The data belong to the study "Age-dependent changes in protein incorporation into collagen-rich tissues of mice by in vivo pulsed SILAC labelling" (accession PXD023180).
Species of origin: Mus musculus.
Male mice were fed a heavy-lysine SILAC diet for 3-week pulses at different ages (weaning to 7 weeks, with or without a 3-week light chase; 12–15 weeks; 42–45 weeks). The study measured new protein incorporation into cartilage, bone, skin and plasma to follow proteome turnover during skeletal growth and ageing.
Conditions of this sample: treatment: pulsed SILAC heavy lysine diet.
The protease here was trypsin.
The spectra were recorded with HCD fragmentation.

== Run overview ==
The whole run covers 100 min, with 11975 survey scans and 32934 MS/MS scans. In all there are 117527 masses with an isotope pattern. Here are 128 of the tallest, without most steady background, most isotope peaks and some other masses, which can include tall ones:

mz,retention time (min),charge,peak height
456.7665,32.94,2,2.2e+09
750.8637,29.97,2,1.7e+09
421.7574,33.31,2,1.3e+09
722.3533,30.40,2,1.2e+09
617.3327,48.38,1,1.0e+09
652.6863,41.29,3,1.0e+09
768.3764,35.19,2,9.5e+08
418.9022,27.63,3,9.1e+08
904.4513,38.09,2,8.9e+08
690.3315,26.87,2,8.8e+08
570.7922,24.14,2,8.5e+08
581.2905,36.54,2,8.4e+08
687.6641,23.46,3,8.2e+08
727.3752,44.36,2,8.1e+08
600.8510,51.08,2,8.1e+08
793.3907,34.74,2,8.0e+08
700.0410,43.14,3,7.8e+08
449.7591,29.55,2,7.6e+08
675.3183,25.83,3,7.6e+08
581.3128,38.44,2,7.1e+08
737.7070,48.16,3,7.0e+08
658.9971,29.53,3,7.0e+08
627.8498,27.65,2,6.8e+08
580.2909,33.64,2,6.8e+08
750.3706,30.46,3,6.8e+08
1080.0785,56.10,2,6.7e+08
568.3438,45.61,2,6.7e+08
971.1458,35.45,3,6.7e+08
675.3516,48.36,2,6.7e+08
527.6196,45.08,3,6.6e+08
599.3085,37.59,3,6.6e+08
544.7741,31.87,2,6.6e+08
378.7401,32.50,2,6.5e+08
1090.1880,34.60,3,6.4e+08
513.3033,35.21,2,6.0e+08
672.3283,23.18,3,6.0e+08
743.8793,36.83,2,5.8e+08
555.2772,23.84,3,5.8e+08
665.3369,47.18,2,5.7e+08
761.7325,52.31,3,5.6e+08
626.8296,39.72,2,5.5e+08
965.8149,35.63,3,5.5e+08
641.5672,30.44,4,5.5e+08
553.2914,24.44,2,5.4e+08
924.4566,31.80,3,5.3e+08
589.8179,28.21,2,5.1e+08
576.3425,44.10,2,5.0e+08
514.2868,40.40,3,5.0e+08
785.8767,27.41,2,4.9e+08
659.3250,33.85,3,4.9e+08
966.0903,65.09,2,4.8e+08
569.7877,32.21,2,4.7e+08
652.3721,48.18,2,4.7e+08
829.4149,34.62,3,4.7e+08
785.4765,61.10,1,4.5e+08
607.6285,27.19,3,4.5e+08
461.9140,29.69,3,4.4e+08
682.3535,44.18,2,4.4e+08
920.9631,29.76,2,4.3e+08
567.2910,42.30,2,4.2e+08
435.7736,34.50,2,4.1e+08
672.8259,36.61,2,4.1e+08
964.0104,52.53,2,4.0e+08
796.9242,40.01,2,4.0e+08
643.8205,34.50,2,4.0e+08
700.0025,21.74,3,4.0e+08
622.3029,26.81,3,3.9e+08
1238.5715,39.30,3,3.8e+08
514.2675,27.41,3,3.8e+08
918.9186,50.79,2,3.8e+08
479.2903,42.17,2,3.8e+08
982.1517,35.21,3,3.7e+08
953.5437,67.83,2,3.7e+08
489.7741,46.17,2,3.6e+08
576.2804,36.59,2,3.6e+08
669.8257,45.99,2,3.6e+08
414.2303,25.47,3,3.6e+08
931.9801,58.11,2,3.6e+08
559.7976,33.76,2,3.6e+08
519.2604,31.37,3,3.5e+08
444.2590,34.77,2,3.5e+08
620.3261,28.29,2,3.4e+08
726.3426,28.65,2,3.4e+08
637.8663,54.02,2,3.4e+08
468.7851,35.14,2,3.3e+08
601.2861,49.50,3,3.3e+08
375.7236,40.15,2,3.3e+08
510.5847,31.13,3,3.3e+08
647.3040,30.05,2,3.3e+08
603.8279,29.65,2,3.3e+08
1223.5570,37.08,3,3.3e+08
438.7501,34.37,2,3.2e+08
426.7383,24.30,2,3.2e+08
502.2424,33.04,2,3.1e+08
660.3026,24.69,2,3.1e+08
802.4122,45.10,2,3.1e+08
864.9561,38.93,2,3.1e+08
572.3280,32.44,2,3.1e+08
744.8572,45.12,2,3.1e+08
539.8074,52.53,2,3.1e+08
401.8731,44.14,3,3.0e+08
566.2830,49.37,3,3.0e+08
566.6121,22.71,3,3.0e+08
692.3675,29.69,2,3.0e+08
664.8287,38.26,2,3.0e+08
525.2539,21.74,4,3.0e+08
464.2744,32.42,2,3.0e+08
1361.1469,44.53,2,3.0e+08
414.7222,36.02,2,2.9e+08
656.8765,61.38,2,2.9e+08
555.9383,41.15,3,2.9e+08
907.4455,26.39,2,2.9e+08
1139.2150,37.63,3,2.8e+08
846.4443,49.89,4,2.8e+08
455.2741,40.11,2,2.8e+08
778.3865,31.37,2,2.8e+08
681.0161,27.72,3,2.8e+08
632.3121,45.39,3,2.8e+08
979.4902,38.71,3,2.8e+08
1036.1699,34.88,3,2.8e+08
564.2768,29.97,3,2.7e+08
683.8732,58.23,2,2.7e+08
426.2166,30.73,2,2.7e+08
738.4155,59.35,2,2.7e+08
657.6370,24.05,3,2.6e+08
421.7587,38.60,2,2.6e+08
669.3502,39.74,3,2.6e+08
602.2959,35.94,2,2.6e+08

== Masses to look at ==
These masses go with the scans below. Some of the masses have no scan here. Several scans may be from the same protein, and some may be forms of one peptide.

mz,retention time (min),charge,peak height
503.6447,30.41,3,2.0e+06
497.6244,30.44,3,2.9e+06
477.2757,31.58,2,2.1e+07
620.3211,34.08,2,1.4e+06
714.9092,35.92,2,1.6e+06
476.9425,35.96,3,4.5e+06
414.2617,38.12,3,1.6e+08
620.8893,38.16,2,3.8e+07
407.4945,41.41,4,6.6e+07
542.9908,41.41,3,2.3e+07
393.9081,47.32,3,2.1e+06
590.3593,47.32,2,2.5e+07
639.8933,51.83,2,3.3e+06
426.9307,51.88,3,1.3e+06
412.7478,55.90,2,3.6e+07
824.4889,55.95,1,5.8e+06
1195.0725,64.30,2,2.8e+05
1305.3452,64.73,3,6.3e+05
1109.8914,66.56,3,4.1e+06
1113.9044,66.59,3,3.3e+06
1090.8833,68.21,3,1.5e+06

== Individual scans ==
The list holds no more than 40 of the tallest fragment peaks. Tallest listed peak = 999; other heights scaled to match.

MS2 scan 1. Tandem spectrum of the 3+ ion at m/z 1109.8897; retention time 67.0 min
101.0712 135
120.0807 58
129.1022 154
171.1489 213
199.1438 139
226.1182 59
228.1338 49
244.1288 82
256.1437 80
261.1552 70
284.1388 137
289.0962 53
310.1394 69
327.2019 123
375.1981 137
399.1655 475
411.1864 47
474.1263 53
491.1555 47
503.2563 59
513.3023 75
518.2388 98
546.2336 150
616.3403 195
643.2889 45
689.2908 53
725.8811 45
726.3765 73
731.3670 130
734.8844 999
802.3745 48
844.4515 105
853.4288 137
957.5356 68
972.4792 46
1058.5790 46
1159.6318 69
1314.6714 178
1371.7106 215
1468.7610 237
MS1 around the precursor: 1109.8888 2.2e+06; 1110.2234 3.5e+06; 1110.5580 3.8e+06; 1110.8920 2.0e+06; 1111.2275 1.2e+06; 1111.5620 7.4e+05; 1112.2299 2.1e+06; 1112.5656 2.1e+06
Candidate peptides:
  VVQC[+57.0215]SDLGLDKVPWDFPPDTTLLDLQNNK: 99%
Source protein: Decorin (Dcn, P28654)
Ions assigned:
101.0712 135 imm Q
120.0807 58 imm F
129.1022 154 y1-H2O
171.1489 213 a2
199.1438 139 b2
226.1182 59 ?
228.1338 49 int VQ
244.1288 82 y2-NH3
256.1437 80 int PW-CO
261.1552 70 y2
284.1388 137 int PW
289.0962 53 int QC[+57.0215]
310.1394 69 int PPD
327.2019 123 b3
375.1981 137 y3
399.1655 475 int PWD
411.1864 47 int PPDT
474.1263 53 ?
491.1555 47 int QC[+57.0215]SD
503.2563 59 y4
513.3023 75 ?
518.2388 98 ?
546.2336 150 int PWDF
616.3403 195 y5
643.2889 45 int PWDFP
689.2908 53 b6
725.8811 45 y13-H2O++
726.3765 73 y13-NH3++
731.3670 130 y6
734.8844 999 y13++
802.3745 48 b7
844.4515 105 y7
853.4288 137 ?
957.5356 68 y8
972.4792 46 b9
1058.5790 46 y9
1159.6318 69 y10
1314.6714 178 b12
1371.7106 215 y12
1468.7610 237 y13

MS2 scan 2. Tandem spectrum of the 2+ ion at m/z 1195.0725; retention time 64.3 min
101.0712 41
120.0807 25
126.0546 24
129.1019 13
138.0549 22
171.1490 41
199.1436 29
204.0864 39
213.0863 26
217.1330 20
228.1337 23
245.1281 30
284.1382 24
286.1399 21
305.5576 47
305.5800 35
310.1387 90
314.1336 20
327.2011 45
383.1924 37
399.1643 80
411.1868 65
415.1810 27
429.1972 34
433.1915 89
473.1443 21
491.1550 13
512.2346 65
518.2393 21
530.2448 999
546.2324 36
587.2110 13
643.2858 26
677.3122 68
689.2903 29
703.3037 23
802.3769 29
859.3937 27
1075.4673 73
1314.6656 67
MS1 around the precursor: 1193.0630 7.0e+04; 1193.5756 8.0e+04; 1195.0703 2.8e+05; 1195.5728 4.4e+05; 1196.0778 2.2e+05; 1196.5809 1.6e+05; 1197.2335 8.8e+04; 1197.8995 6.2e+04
Against scan 1, this peptide measures about 938.52 Da lighter. The peaks in common include scan 1's b2, b3, b6, b7 and b12. Moved by the same mass: scan 1's y12 to 433.1915 (y4 here), y13 to 530.2448 (y5 here).
Candidate peptides:
  VVQC[+57.0215]SDLGLDKVPWDFPPDTT: 90%
Source protein: Decorin (Dcn, P28654)
Ions assigned:
101.0712 41 imm Q
120.0807 25 imm F
126.0546 24 ?
129.1019 13 ?
138.0549 22 ?
171.1490 41 a2
199.1436 29 b2
204.0864 39 ?
213.0863 26 int PD
217.1330 20 int FP-CO
228.1337 23 int VQ
245.1281 30 int FP
284.1382 24 int PW
286.1399 21 int DLG
305.5576 47 ?
305.5800 35 ?
310.1387 90 int PPD
314.1336 20 int PDT
327.2011 45 b3
383.1924 37 ?
399.1643 80 int PWD
411.1868 65 int PPDT
415.1810 27 y4-H2O
429.1972 34 ?
433.1915 89 y4
473.1443 21 ?
491.1550 13 int QC[+57.0215]SD
512.2346 65 y5-H2O
518.2393 21 ?
530.2448 999 y5
546.2324 36 int PWDF
587.2110 13 ?
643.2858 26 int PWDFP
677.3122 68 y6
689.2903 29 b6
703.3037 23 ?
802.3769 29 b7
859.3937 27 b8
1075.4673 73 y9
1314.6656 67 b12

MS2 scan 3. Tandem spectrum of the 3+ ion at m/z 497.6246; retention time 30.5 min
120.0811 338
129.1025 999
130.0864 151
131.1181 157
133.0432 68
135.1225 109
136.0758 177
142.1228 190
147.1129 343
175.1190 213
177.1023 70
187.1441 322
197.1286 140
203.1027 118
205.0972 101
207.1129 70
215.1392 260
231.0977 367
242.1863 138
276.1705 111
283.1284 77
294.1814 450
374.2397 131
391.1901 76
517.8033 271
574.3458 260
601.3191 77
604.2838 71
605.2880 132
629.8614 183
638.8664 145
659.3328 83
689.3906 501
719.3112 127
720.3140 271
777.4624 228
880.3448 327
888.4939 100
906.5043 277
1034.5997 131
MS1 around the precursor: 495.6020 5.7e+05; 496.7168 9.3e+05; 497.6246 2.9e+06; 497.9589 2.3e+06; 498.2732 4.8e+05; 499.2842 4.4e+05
Candidate peptides:
  ITEIKEGAFKNLK: 99%
Source protein: Decorin (Dcn, P28654)
Ions assigned:
120.0811 338 imm F
129.1025 999 y1-H2O
130.0864 151 y1-NH3
131.1181 157 ?
133.0432 68 ?
135.1225 109 ?
136.0758 177 ?
142.1228 190 ?
147.1129 343 y1
175.1190 213 ?
177.1023 70 ?
187.1441 322 a2
197.1286 140 b2-H2O
203.1027 118 int TE-CO
205.0972 101 ?
207.1129 70 ?
215.1392 260 b2
231.0977 367 int TE
242.1863 138 y2-H2O
276.1705 111 int FK
283.1284 77 ?
294.1814 450 ?
374.2397 131 y3
391.1901 76 ?
517.8033 271 y9++
574.3458 260 y10++
601.3191 77 ?
604.2838 71 ?
605.2880 132 ?
629.8614 183 y11-H2O++
638.8664 145 y11++
659.3328 83 ?
689.3906 501 y12++
719.3112 127 ?
720.3140 271 ?
777.4624 228 y7
880.3448 327 ?
888.4939 100 y8-H2O
906.5043 277 y8
1034.5997 131 y9

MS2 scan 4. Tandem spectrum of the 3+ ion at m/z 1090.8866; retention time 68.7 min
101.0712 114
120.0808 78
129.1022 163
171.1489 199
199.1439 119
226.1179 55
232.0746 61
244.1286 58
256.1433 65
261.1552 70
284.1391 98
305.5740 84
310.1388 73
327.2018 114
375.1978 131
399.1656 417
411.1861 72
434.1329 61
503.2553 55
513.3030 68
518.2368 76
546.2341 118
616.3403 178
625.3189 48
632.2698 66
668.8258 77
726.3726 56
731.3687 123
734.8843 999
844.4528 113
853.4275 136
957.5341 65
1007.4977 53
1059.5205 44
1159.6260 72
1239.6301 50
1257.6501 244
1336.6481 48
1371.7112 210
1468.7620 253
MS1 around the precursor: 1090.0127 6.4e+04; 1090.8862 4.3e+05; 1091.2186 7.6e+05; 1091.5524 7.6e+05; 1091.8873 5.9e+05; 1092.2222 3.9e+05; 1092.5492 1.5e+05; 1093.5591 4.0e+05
Compared with scan 1, the neutral mass is about 57.01 Da lighter. Shared peaks include scan 1's y5, y6, y7, y8, y10, y12, y13 and y13++. Moved by the same mass: that scan's b6 to 632.2698, b12 to 1257.6501.
Candidate peptides:
  VVQCSDLGLDKVPWDFPPDTTLLDLQNNK: 99%
Source protein: Decorin (Dcn, P28654)
Ions assigned:
101.0712 114 imm Q
120.0808 78 imm F
129.1022 163 y1-H2O
171.1489 199 a2
199.1439 119 b2
226.1179 55 ?
232.0746 61 int QC
244.1286 58 y2-NH3
256.1433 65 int PW-CO
261.1552 70 y2
284.1391 98 int PW
305.5740 84 ?
310.1388 73 int PPD
327.2018 114 b3
375.1978 131 y3
399.1656 417 int PWD
411.1861 72 int PPDT
434.1329 61 int QCSD
503.2553 55 y4
513.3030 68 ?
518.2368 76 ?
546.2341 118 int PWDF
616.3403 178 y5
625.3189 48 int PPDTTL
632.2698 66 b6
668.8258 77 ?
726.3726 56 y13-NH3++
731.3687 123 y6
734.8843 999 y13++
844.4528 113 y7
853.4275 136 ?
957.5341 65 y8
1007.4977 53 y17++
1059.5205 44 ?
1159.6260 72 y10
1239.6301 50 b12-H2O
1257.6501 244 b12
1336.6481 48 ?
1371.7112 210 y12
1468.7620 253 y13

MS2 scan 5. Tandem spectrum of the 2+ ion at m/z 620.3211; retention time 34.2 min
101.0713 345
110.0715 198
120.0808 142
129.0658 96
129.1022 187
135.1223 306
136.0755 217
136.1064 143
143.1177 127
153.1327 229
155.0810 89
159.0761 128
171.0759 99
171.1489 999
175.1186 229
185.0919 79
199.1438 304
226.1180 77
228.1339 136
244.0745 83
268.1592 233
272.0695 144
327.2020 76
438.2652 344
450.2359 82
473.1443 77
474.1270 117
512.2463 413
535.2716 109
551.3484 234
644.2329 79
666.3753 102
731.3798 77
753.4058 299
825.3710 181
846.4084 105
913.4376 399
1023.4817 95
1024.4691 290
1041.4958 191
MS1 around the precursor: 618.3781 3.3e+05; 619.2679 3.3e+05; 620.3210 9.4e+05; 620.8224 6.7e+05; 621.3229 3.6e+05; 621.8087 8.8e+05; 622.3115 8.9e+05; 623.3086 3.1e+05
Candidate peptides:
  VVQC[+57.0215]SDLGLDK[+6.0201]: 99%
Source protein: Decorin (Dcn, P28654)
Ions assigned:
101.0713 345 imm Q
110.0715 198 ?
120.0808 142 ?
129.0658 96 ?
129.1022 187 ?
135.1223 306 y1-H2O
136.0755 217 ?
136.1064 143 y1-NH3
143.1177 127 ?
153.1327 229 y1
155.0810 89 ?
159.0761 128 ?
171.0759 99 ?
171.1489 999 a2
175.1186 229 ?
185.0919 79 ?
199.1438 304 b2
226.1180 77 ?
228.1339 136 int VQ
244.0745 83 ?
268.1592 233 y2
272.0695 144 ?
327.2020 76 b3
438.2652 344 y4
450.2359 82 ?
473.1443 77 ?
474.1270 117 ?
512.2463 413 y9-H2O++
535.2716 109 ?
551.3484 234 y5
644.2329 79 ?
666.3753 102 y6
731.3798 77 ?
753.4058 299 y7
825.3710 181 ?
846.4084 105 ?
913.4376 399 y8
1023.4817 95 y9-H2O
1024.4691 290 y9-NH3
1041.4958 191 y9

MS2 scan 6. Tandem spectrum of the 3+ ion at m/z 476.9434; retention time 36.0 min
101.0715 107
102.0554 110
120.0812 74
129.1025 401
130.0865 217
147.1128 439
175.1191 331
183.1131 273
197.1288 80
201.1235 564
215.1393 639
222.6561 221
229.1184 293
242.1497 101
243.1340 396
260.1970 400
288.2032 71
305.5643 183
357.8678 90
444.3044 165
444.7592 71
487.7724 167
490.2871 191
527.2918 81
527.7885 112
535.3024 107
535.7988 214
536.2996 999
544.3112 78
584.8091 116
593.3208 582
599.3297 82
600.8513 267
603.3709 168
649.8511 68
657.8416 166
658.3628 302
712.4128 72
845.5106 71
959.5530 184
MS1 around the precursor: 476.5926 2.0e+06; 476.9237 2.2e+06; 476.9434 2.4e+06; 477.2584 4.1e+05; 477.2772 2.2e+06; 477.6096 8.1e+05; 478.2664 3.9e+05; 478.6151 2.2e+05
Candidate peptides:
  LDLQNNKITEIK: 90%
Source protein: Decorin (Dcn, P28654)
Ions assigned:
101.0715 107 imm Q
102.0554 110 imm E
120.0812 74 ?
129.1025 401 y1-H2O
130.0865 217 y1-NH3
147.1128 439 y1
175.1191 331 ?
183.1131 273 ?
197.1288 80 ?
201.1235 564 a2
215.1393 639 ?
222.6561 221 ?
229.1184 293 b2
242.1497 101 ?
243.1340 396 ?
260.1970 400 y2
288.2032 71 ?
305.5643 183 ?
357.8678 90 ?
444.3044 165 ?
444.7592 71 ?
487.7724 167 ?
490.2871 191 y4
527.2918 81 ?
527.7885 112 ?
535.3024 107 y9-H2O++
535.7988 214 y9-NH3++
536.2996 999 ?
544.3112 78 y9++
584.8091 116 ?
593.3208 582 ?
599.3297 82 ?
600.8513 267 y10++
603.3709 168 y5
649.8511 68 y11-NH3++
657.8416 166 ?
658.3628 302 y11++
712.4128 72 ?
845.5106 71 y7
959.5530 184 y8

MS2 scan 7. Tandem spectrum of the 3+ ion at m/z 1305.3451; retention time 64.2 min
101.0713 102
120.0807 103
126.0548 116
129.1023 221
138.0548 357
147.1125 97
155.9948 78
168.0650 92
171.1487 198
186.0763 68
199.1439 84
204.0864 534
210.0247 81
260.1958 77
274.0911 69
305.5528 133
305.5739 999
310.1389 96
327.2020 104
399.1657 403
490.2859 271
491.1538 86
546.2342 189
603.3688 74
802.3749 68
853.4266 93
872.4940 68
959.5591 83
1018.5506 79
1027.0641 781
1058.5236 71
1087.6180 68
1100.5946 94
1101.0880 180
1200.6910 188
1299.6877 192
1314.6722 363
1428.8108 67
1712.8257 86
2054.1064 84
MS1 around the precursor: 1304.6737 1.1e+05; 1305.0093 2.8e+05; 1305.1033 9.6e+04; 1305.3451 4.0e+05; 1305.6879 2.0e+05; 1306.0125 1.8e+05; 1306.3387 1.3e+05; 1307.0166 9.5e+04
Candidate peptides:
  VVQC[+57.0215]SDLGLDKVPWDFPPDTTLLDLQNNKITEIK with an M+2 precursor: 90%
Source protein: Decorin (Dcn, P28654)
Ions assigned:
101.0713 102 imm Q
120.0807 103 imm F
126.0548 116 ?
129.1023 221 y1-H2O
138.0548 357 ?
147.1125 97 y1
155.9948 78 ?
168.0650 92 ?
171.1487 198 a2
186.0763 68 ?
199.1439 84 b2
204.0864 534 ?
210.0247 81 ?
260.1958 77 y2
274.0911 69 ?
305.5528 133 ?
305.5739 999 ?
310.1389 96 int PPD
327.2020 104 b3
399.1657 403 int PWD
490.2859 271 y4
491.1538 86 int QC[+57.0215]SD
546.2342 189 int PWDF
603.3688 74 y5
802.3749 68 b7
853.4266 93 ?
872.4940 68 y15++
959.5591 83 y8
1018.5506 79 y18-NH3++
1027.0641 781 y18++
1058.5236 71 ?
1087.6180 68 y9
1100.5946 94 y19++
1101.0880 180 y19++ M+1
1200.6910 188 y10
1299.6877 192 ?
1314.6722 363 b12
1428.8108 67 y12
1712.8257 86 b15
2054.1064 84 ?

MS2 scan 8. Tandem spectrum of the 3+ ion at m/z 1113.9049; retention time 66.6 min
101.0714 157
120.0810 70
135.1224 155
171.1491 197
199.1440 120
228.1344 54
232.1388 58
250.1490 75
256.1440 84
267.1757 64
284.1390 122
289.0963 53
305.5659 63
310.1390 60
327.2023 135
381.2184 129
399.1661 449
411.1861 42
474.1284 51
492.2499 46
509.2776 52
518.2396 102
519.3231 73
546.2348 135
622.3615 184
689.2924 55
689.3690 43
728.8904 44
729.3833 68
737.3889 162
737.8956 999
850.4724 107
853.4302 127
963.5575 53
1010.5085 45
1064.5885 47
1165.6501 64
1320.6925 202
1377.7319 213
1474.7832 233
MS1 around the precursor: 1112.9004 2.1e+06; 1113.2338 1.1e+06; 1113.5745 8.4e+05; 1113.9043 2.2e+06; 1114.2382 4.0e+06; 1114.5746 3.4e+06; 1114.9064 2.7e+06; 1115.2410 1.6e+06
Compared with scan 1, this peptide measures about 12.05 Da heavier. Recurring here: scan 1's b2, b3 and b6.
Candidate peptides:
  VVQC[+57.0215]SDLGLDK[+6.0201]VPWDFPPDTTLLDLQNNK[+6.0201]: 99%
Source protein: Decorin (Dcn, P28654)
Ions assigned:
101.0714 157 imm Q
120.0810 70 imm F
135.1224 155 y1-H2O
171.1491 197 a2
199.1440 120 b2
228.1344 54 int VQ
232.1388 58 ?
250.1490 75 y2-NH3
256.1440 84 int PW-CO
267.1757 64 y2
284.1390 122 int PW
289.0963 53 int QC[+57.0215]
305.5659 63 ?
310.1390 60 int PPD
327.2023 135 b3
381.2184 129 y3
399.1661 449 int PWD
411.1861 42 int PPDT
474.1284 51 ?
492.2499 46 y4-NH3
509.2776 52 y4
518.2396 102 ?
519.3231 73 ?
546.2348 135 int PWDF
622.3615 184 y5
689.2924 55 b6
689.3690 43 y12++
728.8904 44 y13-H2O++
729.3833 68 y13-NH3++
737.3889 162 y6
737.8956 999 y13++
850.4724 107 y7
853.4302 127 ?
963.5575 53 y8
1010.5085 45 y17++
1064.5885 47 ?
1165.6501 64 y10
1320.6925 202 b12
1377.7319 213 y12
1474.7832 233 y13

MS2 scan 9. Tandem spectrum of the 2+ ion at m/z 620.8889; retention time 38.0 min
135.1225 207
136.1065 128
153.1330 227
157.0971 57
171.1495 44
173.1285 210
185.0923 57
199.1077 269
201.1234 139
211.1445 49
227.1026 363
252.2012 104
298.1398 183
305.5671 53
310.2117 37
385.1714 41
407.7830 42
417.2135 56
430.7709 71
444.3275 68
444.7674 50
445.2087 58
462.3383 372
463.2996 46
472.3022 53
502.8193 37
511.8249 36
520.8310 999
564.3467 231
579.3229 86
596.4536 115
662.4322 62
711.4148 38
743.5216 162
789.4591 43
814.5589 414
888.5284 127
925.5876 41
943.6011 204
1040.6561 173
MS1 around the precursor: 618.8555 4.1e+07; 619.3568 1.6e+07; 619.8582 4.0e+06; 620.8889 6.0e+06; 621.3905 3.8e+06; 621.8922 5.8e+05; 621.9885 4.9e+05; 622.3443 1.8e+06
Candidate peptides:
  ISPEAFK[+6.0201]PLVK[+6.0201]: 99%
Source protein: Decorin (Dcn, P28654)
Ions assigned:
135.1225 207 y1-H2O
136.1065 128 y1-NH3
153.1330 227 y1
157.0971 57 int SP-CO
171.1495 44 ?
173.1285 210 a2
185.0923 57 int SP
199.1077 269 int PE-CO
201.1234 139 b2
211.1445 49 int PL
227.1026 363 int PE
252.2012 104 y2
298.1398 183 int PEA
305.5671 53 ?
310.2117 37 int PLV
385.1714 41 int SPEA
407.7830 42 y7++
417.2135 56 ?
430.7709 71 ?
444.3275 68 y4-H2O
444.7674 50 ?
445.2087 58 int PEAF
462.3383 372 y4
463.2996 46 y8-H2O++
472.3022 53 y8++
502.8193 37 ?
511.8249 36 y9-H2O++
520.8310 999 y9++
564.3467 231 y10++
579.3229 86 int PEAFK[+6.0201]
596.4536 115 y5
662.4322 62 ?
711.4148 38 ?
743.5216 162 y6
789.4591 43 ?
814.5589 414 y7
888.5284 127 ?
925.5876 41 y8-H2O
943.6011 204 y8
1040.6561 173 y9

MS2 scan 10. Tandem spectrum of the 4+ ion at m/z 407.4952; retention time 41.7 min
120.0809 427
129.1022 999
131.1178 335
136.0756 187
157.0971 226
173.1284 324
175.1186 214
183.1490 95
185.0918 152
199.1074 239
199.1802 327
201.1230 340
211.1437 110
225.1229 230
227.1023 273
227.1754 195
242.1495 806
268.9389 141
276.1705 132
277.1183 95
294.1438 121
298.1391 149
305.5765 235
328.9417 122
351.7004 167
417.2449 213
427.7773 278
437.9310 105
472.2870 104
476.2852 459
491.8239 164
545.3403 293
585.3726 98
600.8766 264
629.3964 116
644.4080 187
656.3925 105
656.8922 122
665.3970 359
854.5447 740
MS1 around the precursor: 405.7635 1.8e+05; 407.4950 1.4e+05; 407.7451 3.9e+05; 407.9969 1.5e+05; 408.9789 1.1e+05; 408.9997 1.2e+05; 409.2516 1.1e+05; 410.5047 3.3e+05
Relative to scan 9, the neutral mass is about 386.19 Da heavier. Shared peaks include that scan's b2. Shifted by that mass, divided by the ion's charge: that scan's y7++ to 600.8766 (y10++ here), y8++ to 665.3970 (y11++ here).
Candidate peptides:
  ISPEAFKPLVKLER: 99%
Source protein: Decorin (Dcn, P28654)
Ions assigned:
120.0809 427 imm F
129.1022 999 ?
131.1178 335 ?
136.0756 187 ?
157.0971 226 int SP-CO
173.1284 324 a2
175.1186 214 y1
183.1490 95 int PL-CO
185.0918 152 int SP
199.1074 239 int PE-CO
199.1802 327 ?
201.1230 340 b2
211.1437 110 int PL
225.1229 230 ?
227.1023 273 int PE
227.1754 195 ?
242.1495 806 ?
268.9389 141 ?
276.1705 132 int FK
277.1183 95 ?
294.1438 121 ?
298.1391 149 int PEA
305.5765 235 ?
328.9417 122 ?
351.7004 167 ?
417.2449 213 y3
427.7773 278 y7++
437.9310 105 ?
472.2870 104 ?
476.2852 459 y12+++
491.8239 164 y8++
545.3403 293 y4
585.3726 98 ?
600.8766 264 y10++
629.3964 116 ?
644.4080 187 y5
656.3925 105 y11-H2O++
656.8922 122 y11-H2O++ M+1
665.3970 359 y11++
854.5447 740 y7

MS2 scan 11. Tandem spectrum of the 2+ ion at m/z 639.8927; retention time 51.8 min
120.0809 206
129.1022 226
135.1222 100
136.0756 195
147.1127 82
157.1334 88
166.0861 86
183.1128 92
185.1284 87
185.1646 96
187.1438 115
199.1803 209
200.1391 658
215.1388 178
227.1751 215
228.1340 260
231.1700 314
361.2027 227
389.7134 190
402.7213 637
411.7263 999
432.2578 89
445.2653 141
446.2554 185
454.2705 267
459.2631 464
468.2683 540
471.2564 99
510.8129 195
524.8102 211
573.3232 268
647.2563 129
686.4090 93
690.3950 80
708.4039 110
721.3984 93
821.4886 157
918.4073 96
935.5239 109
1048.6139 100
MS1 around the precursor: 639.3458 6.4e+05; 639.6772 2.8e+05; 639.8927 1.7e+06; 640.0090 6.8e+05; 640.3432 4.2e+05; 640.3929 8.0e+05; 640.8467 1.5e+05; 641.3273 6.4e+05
Candidate peptides:
  NLKDLHTLILV: 99%
Source protein: Decorin (Dcn, P28654)
Ions assigned:
120.0809 206 ?
129.1022 226 ?
135.1222 100 ?
136.0756 195 ?
147.1127 82 ?
157.1334 88 ?
166.0861 86 ?
183.1128 92 ?
185.1284 87 ?
185.1646 96 ?
187.1438 115 int TL-CO
199.1803 209 int LI-CO
200.1391 658 a2
215.1388 178 int TL
227.1751 215 int LI
228.1340 260 b2
231.1700 314 y2
361.2027 227 b6++
389.7134 190 ?
402.7213 637 b7-H2O++
411.7263 999 b7++
432.2578 89 ?
445.2653 141 ?
446.2554 185 ?
454.2705 267 ?
459.2631 464 b8-H2O++
468.2683 540 b8++
471.2564 99 b4
510.8129 195 ?
524.8102 211 b9++
573.3232 268 ?
647.2563 129 ?
686.4090 93 ?
690.3950 80 ?
708.4039 110 ?
721.3984 93 b6
821.4886 157 ?
918.4073 96 ?
935.5239 109 b8
1048.6139 100 b9

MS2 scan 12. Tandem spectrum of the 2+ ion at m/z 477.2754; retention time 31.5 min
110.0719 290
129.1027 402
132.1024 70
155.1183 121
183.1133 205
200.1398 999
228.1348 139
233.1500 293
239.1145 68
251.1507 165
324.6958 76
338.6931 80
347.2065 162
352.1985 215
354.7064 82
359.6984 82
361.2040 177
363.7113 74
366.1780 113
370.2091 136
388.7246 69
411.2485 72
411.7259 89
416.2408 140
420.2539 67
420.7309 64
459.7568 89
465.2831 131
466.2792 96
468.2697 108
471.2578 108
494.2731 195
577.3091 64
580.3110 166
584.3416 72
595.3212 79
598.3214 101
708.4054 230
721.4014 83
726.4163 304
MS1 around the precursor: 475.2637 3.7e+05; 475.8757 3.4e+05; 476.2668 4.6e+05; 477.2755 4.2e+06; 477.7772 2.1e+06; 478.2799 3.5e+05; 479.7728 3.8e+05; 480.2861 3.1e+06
Against scan 11, this peptide measures about 325.23 Da lighter. Shared peaks include that scan's b2, b4, b6, b6++ and b7++.
Candidate peptides:
  NLKDLHTL: 99%
Source protein: Decorin (Dcn, P28654)
Ions assigned:
110.0719 290 imm H
129.1027 402 ?
132.1024 70 y1
155.1183 121 ?
183.1133 205 ?
200.1398 999 a2
228.1348 139 b2
233.1500 293 y2
239.1145 68 int HT
251.1507 165 int LH
324.6958 76 ?
338.6931 80 ?
347.2065 162 ?
352.1985 215 y3-H2O
354.7064 82 y6-H2O++
359.6984 82 ?
361.2040 177 b6++
363.7113 74 y6++
366.1780 113 int DLH
370.2091 136 y3
388.7246 69 ?
411.2485 72 y7-H2O++
411.7259 89 b7++
416.2408 140 ?
420.2539 67 y7++
420.7309 64 ?
459.7568 89 ?
465.2831 131 y4-H2O
466.2792 96 ?
468.2697 108 p-H2O++
471.2578 108 b4
494.2731 195 int KDLH
577.3091 64 ?
580.3110 166 y5-H2O
584.3416 72 b5
595.3212 79 ?
598.3214 101 y5
708.4054 230 y6-H2O
721.4014 83 b6
726.4163 304 y6

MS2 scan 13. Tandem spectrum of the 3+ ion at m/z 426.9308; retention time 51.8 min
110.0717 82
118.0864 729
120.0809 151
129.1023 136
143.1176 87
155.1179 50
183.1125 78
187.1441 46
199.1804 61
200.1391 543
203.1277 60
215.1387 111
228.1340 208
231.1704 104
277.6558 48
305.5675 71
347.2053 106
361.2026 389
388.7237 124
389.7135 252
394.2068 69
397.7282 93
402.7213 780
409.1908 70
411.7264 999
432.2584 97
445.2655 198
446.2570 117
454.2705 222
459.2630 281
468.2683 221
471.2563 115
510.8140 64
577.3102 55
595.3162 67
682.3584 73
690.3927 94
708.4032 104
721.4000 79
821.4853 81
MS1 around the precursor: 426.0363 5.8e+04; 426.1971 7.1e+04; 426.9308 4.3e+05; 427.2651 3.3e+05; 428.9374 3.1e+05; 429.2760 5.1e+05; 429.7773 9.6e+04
Same neutral mass as scan 11, at another charge and at about the same time. Recurring here: scan 11's b2, b4, b6, b6++, b7++, b8++ and y2.
Candidate peptides:
  NLKDLHTLILV: 99%
Source protein: Decorin (Dcn, P28654)
Ions assigned:
110.0717 82 imm H
118.0864 729 y1
120.0809 151 ?
129.1023 136 ?
143.1176 87 ?
155.1179 50 ?
183.1125 78 ?
187.1441 46 int TL-CO
199.1804 61 ?
200.1391 543 a2
203.1277 60 ?
215.1387 111 int TL
228.1340 208 b2
231.1704 104 y2
277.6558 48 ?
305.5675 71 ?
347.2053 106 ?
361.2026 389 b6++
388.7237 124 ?
389.7135 252 ?
394.2068 69 ?
397.7282 93 ?
402.7213 780 b7-H2O++
409.1908 70 ?
411.7264 999 b7++
432.2584 97 ?
445.2655 198 ?
446.2570 117 ?
454.2705 222 ?
459.2630 281 b8-H2O++
468.2683 221 b8++
471.2563 115 b4
510.8140 64 ?
577.3102 55 ?
595.3162 67 ?
682.3584 73 ?
690.3927 94 ?
708.4032 104 ?
721.4000 79 b6
821.4853 81 ?

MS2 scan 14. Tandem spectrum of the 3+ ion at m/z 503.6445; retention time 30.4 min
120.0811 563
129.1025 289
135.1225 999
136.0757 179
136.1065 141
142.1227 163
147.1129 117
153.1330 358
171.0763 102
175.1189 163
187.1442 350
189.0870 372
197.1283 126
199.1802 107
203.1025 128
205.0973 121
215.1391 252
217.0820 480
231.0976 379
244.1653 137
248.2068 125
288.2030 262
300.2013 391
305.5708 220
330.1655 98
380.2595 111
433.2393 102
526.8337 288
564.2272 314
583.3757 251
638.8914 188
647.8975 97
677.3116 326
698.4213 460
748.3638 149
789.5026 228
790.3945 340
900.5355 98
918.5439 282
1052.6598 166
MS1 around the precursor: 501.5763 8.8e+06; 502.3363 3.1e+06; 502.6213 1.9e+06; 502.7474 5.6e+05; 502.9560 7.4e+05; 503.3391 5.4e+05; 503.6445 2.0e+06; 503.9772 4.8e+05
Relative to scan 3, the neutral mass is about 18.06 Da heavier. Shared peaks include scan 3's b2. Moved by the same mass, divided by the ion's charge: scan 3's y9 to 1052.6598, y9++ to 526.8337, y10++ to 583.3757, y11++ to 647.8975, y12++ to 698.4213.
Candidate peptides:
  ITEIK[+6.0201]EGAFK[+6.0201]NLK[+6.0201]: 99%
Source protein: Decorin (Dcn, P28654)
Ions assigned:
120.0811 563 imm F
129.1025 289 ?
135.1225 999 y1-H2O
136.0757 179 ?
136.1065 141 y1-NH3
142.1227 163 ?
147.1129 117 ?
153.1330 358 y1
171.0763 102 ?
175.1189 163 ?
187.1442 350 a2
189.0870 372 ?
197.1283 126 b2-H2O
199.1802 107 ?
203.1025 128 ?
205.0973 121 ?
215.1391 252 b2
217.0820 480 ?
231.0976 379 ?
244.1653 137 ?
248.2068 125 y2-H2O
288.2030 262 ?
300.2013 391 ?
305.5708 220 ?
330.1655 98 ?
380.2595 111 y3
433.2393 102 ?
526.8337 288 y9++
564.2272 314 ?
583.3757 251 y10++
638.8914 188 y11-H2O++
647.8975 97 y11++
677.3116 326 ?
698.4213 460 y12++
748.3638 149 ?
789.5026 228 y7
790.3945 340 ?
900.5355 98 y8-H2O
918.5439 282 y8
1052.6598 166 y9

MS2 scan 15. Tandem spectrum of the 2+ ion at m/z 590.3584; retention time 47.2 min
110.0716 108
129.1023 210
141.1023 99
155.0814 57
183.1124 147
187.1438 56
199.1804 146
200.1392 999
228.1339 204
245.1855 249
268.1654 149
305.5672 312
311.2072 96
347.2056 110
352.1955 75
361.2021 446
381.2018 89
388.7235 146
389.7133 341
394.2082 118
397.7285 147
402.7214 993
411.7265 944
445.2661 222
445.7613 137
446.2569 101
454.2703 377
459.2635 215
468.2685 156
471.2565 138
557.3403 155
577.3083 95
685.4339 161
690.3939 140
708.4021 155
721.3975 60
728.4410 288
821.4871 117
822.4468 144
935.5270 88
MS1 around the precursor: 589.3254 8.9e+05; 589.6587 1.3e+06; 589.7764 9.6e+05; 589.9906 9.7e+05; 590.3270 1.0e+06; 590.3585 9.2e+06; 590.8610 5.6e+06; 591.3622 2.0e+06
Compared with scan 13, this peptide measures about 99.07 Da lighter. Recurring here: that scan's b2, b4, b6, b6++, b7++ and b8++.
Candidate peptides:
  NLKDLHTLIL: 95%
Source protein: Decorin (Dcn, P28654)
Ions assigned:
110.0716 108 imm H
129.1023 210 ?
141.1023 99 ?
155.0814 57 ?
183.1124 147 ?
187.1438 56 ?
199.1804 146 ?
200.1392 999 a2
228.1339 204 b2
245.1855 249 y2
268.1654 149 ?
305.5672 312 ?
311.2072 96 ?
347.2056 110 ?
352.1955 75 b6-H2O++
361.2021 446 b6++
381.2018 89 ?
388.7235 146 ?
389.7133 341 ?
394.2082 118 ?
397.7285 147 ?
402.7214 993 b7-H2O++
411.7265 944 b7++
445.2661 222 ?
445.7613 137 ?
446.2569 101 ?
454.2703 377 ?
459.2635 215 b8-H2O++
468.2685 156 b8++
471.2565 138 b4
557.3403 155 ?
577.3083 95 ?
685.4339 161 ?
690.3939 140 ?
708.4021 155 ?
721.3975 60 b6
728.4410 288 ?
821.4871 117 ?
822.4468 144 b7
935.5270 88 b8

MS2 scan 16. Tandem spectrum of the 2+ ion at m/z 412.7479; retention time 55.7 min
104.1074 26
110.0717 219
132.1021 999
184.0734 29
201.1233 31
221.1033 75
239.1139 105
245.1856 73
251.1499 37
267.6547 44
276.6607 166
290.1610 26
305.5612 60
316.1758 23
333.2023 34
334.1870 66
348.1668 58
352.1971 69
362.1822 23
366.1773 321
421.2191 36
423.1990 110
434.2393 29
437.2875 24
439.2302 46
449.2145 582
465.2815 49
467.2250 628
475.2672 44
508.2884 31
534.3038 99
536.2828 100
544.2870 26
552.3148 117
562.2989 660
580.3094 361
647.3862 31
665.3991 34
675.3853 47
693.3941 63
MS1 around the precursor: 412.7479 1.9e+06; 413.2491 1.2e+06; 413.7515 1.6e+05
Compared with scan 15, the neutral mass is about 355.22 Da lighter. The peaks in common include scan 15's y2. Shifted by that mass: scan 15's b6 to 366.1773 (b3 here), b7 to 467.2250 (b4 here), b8 to 580.3094 (b5 here).
Candidate peptides:
  DLHTLIL: 90%
Source protein: Decorin (Dcn, P28654)
Ions assigned:
104.1074 26 ?
110.0717 219 imm H
132.1021 999 y1
184.0734 29 ?
201.1233 31 a2
221.1033 75 int HT-H2O
239.1139 105 int HT
245.1856 73 y2
251.1499 37 int LH
267.6547 44 ?
276.6607 166 ?
290.1610 26 ?
305.5612 60 ?
316.1758 23 ?
333.2023 34 ?
334.1870 66 int LHT-H2O
348.1668 58 b3-H2O
352.1971 69 int LHT
362.1822 23 ?
366.1773 321 b3
421.2191 36 ?
423.1990 110 ?
434.2393 29 ?
437.2875 24 ?
439.2302 46 a4
449.2145 582 b4-H2O
465.2815 49 int LHTL
467.2250 628 b4
475.2672 44 ?
508.2884 31 ?
534.3038 99 ?
536.2828 100 ?
544.2870 26 ?
552.3148 117 a5
562.2989 660 b5-H2O
580.3094 361 b5
647.3862 31 ?
665.3991 34 a6
675.3853 47 b6-H2O
693.3941 63 b6

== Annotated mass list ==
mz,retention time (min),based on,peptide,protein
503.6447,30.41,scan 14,ITEIK[+6.0201]EGAFK[+6.0201]NLK[+6.0201],Dcn
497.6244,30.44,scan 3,ITEIKEGAFKNLK,Dcn
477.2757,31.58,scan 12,NLKDLHTL,Dcn
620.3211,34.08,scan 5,VVQC[+57.0215]SDLGLDK[+6.0201],Dcn
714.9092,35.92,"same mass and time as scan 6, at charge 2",LDLQNNKITEIK,Dcn
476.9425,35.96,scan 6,LDLQNNKITEIK,Dcn
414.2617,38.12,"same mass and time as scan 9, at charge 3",ISPEAFK[+6.0201]PLVK[+6.0201],Dcn
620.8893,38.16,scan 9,ISPEAFK[+6.0201]PLVK[+6.0201],Dcn
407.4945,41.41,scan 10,ISPEAFKPLVKLER,Dcn
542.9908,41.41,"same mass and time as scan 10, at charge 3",ISPEAFKPLVKLER,Dcn
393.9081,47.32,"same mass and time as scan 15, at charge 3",NLKDLHTLIL,Dcn
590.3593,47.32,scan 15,NLKDLHTLIL,Dcn
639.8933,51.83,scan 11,NLKDLHTLILV,Dcn
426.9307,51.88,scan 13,NLKDLHTLILV,Dcn
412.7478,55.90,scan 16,DLHTLIL,Dcn
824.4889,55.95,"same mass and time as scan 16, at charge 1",DLHTLIL,Dcn
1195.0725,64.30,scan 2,VVQC[+57.0215]SDLGLDKVPWDFPPDTT,Dcn
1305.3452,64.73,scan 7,VVQC[+57.0215]SDLGLDKVPWDFPPDTTLLDLQNNKITEIK with an M+2 precursor,Dcn
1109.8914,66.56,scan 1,VVQC[+57.0215]SDLGLDKVPWDFPPDTTLLDLQNNK,Dcn
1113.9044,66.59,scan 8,VVQC[+57.0215]SDLGLDK[+6.0201]VPWDFPPDTTLLDLQNNK[+6.0201],Dcn
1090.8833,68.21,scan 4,VVQCSDLGLDKVPWDFPPDTTLLDLQNNK,Dcn

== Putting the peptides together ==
- Scans 1, 2, 3, 4, 5, 6, 7, 8, 9, 10, 11, 12, 13, 14, 15 and 16: 12 peptides of Decorin (Dcn, P28654). These scans cover residues 59-108 and 115-128 of its 354 residues.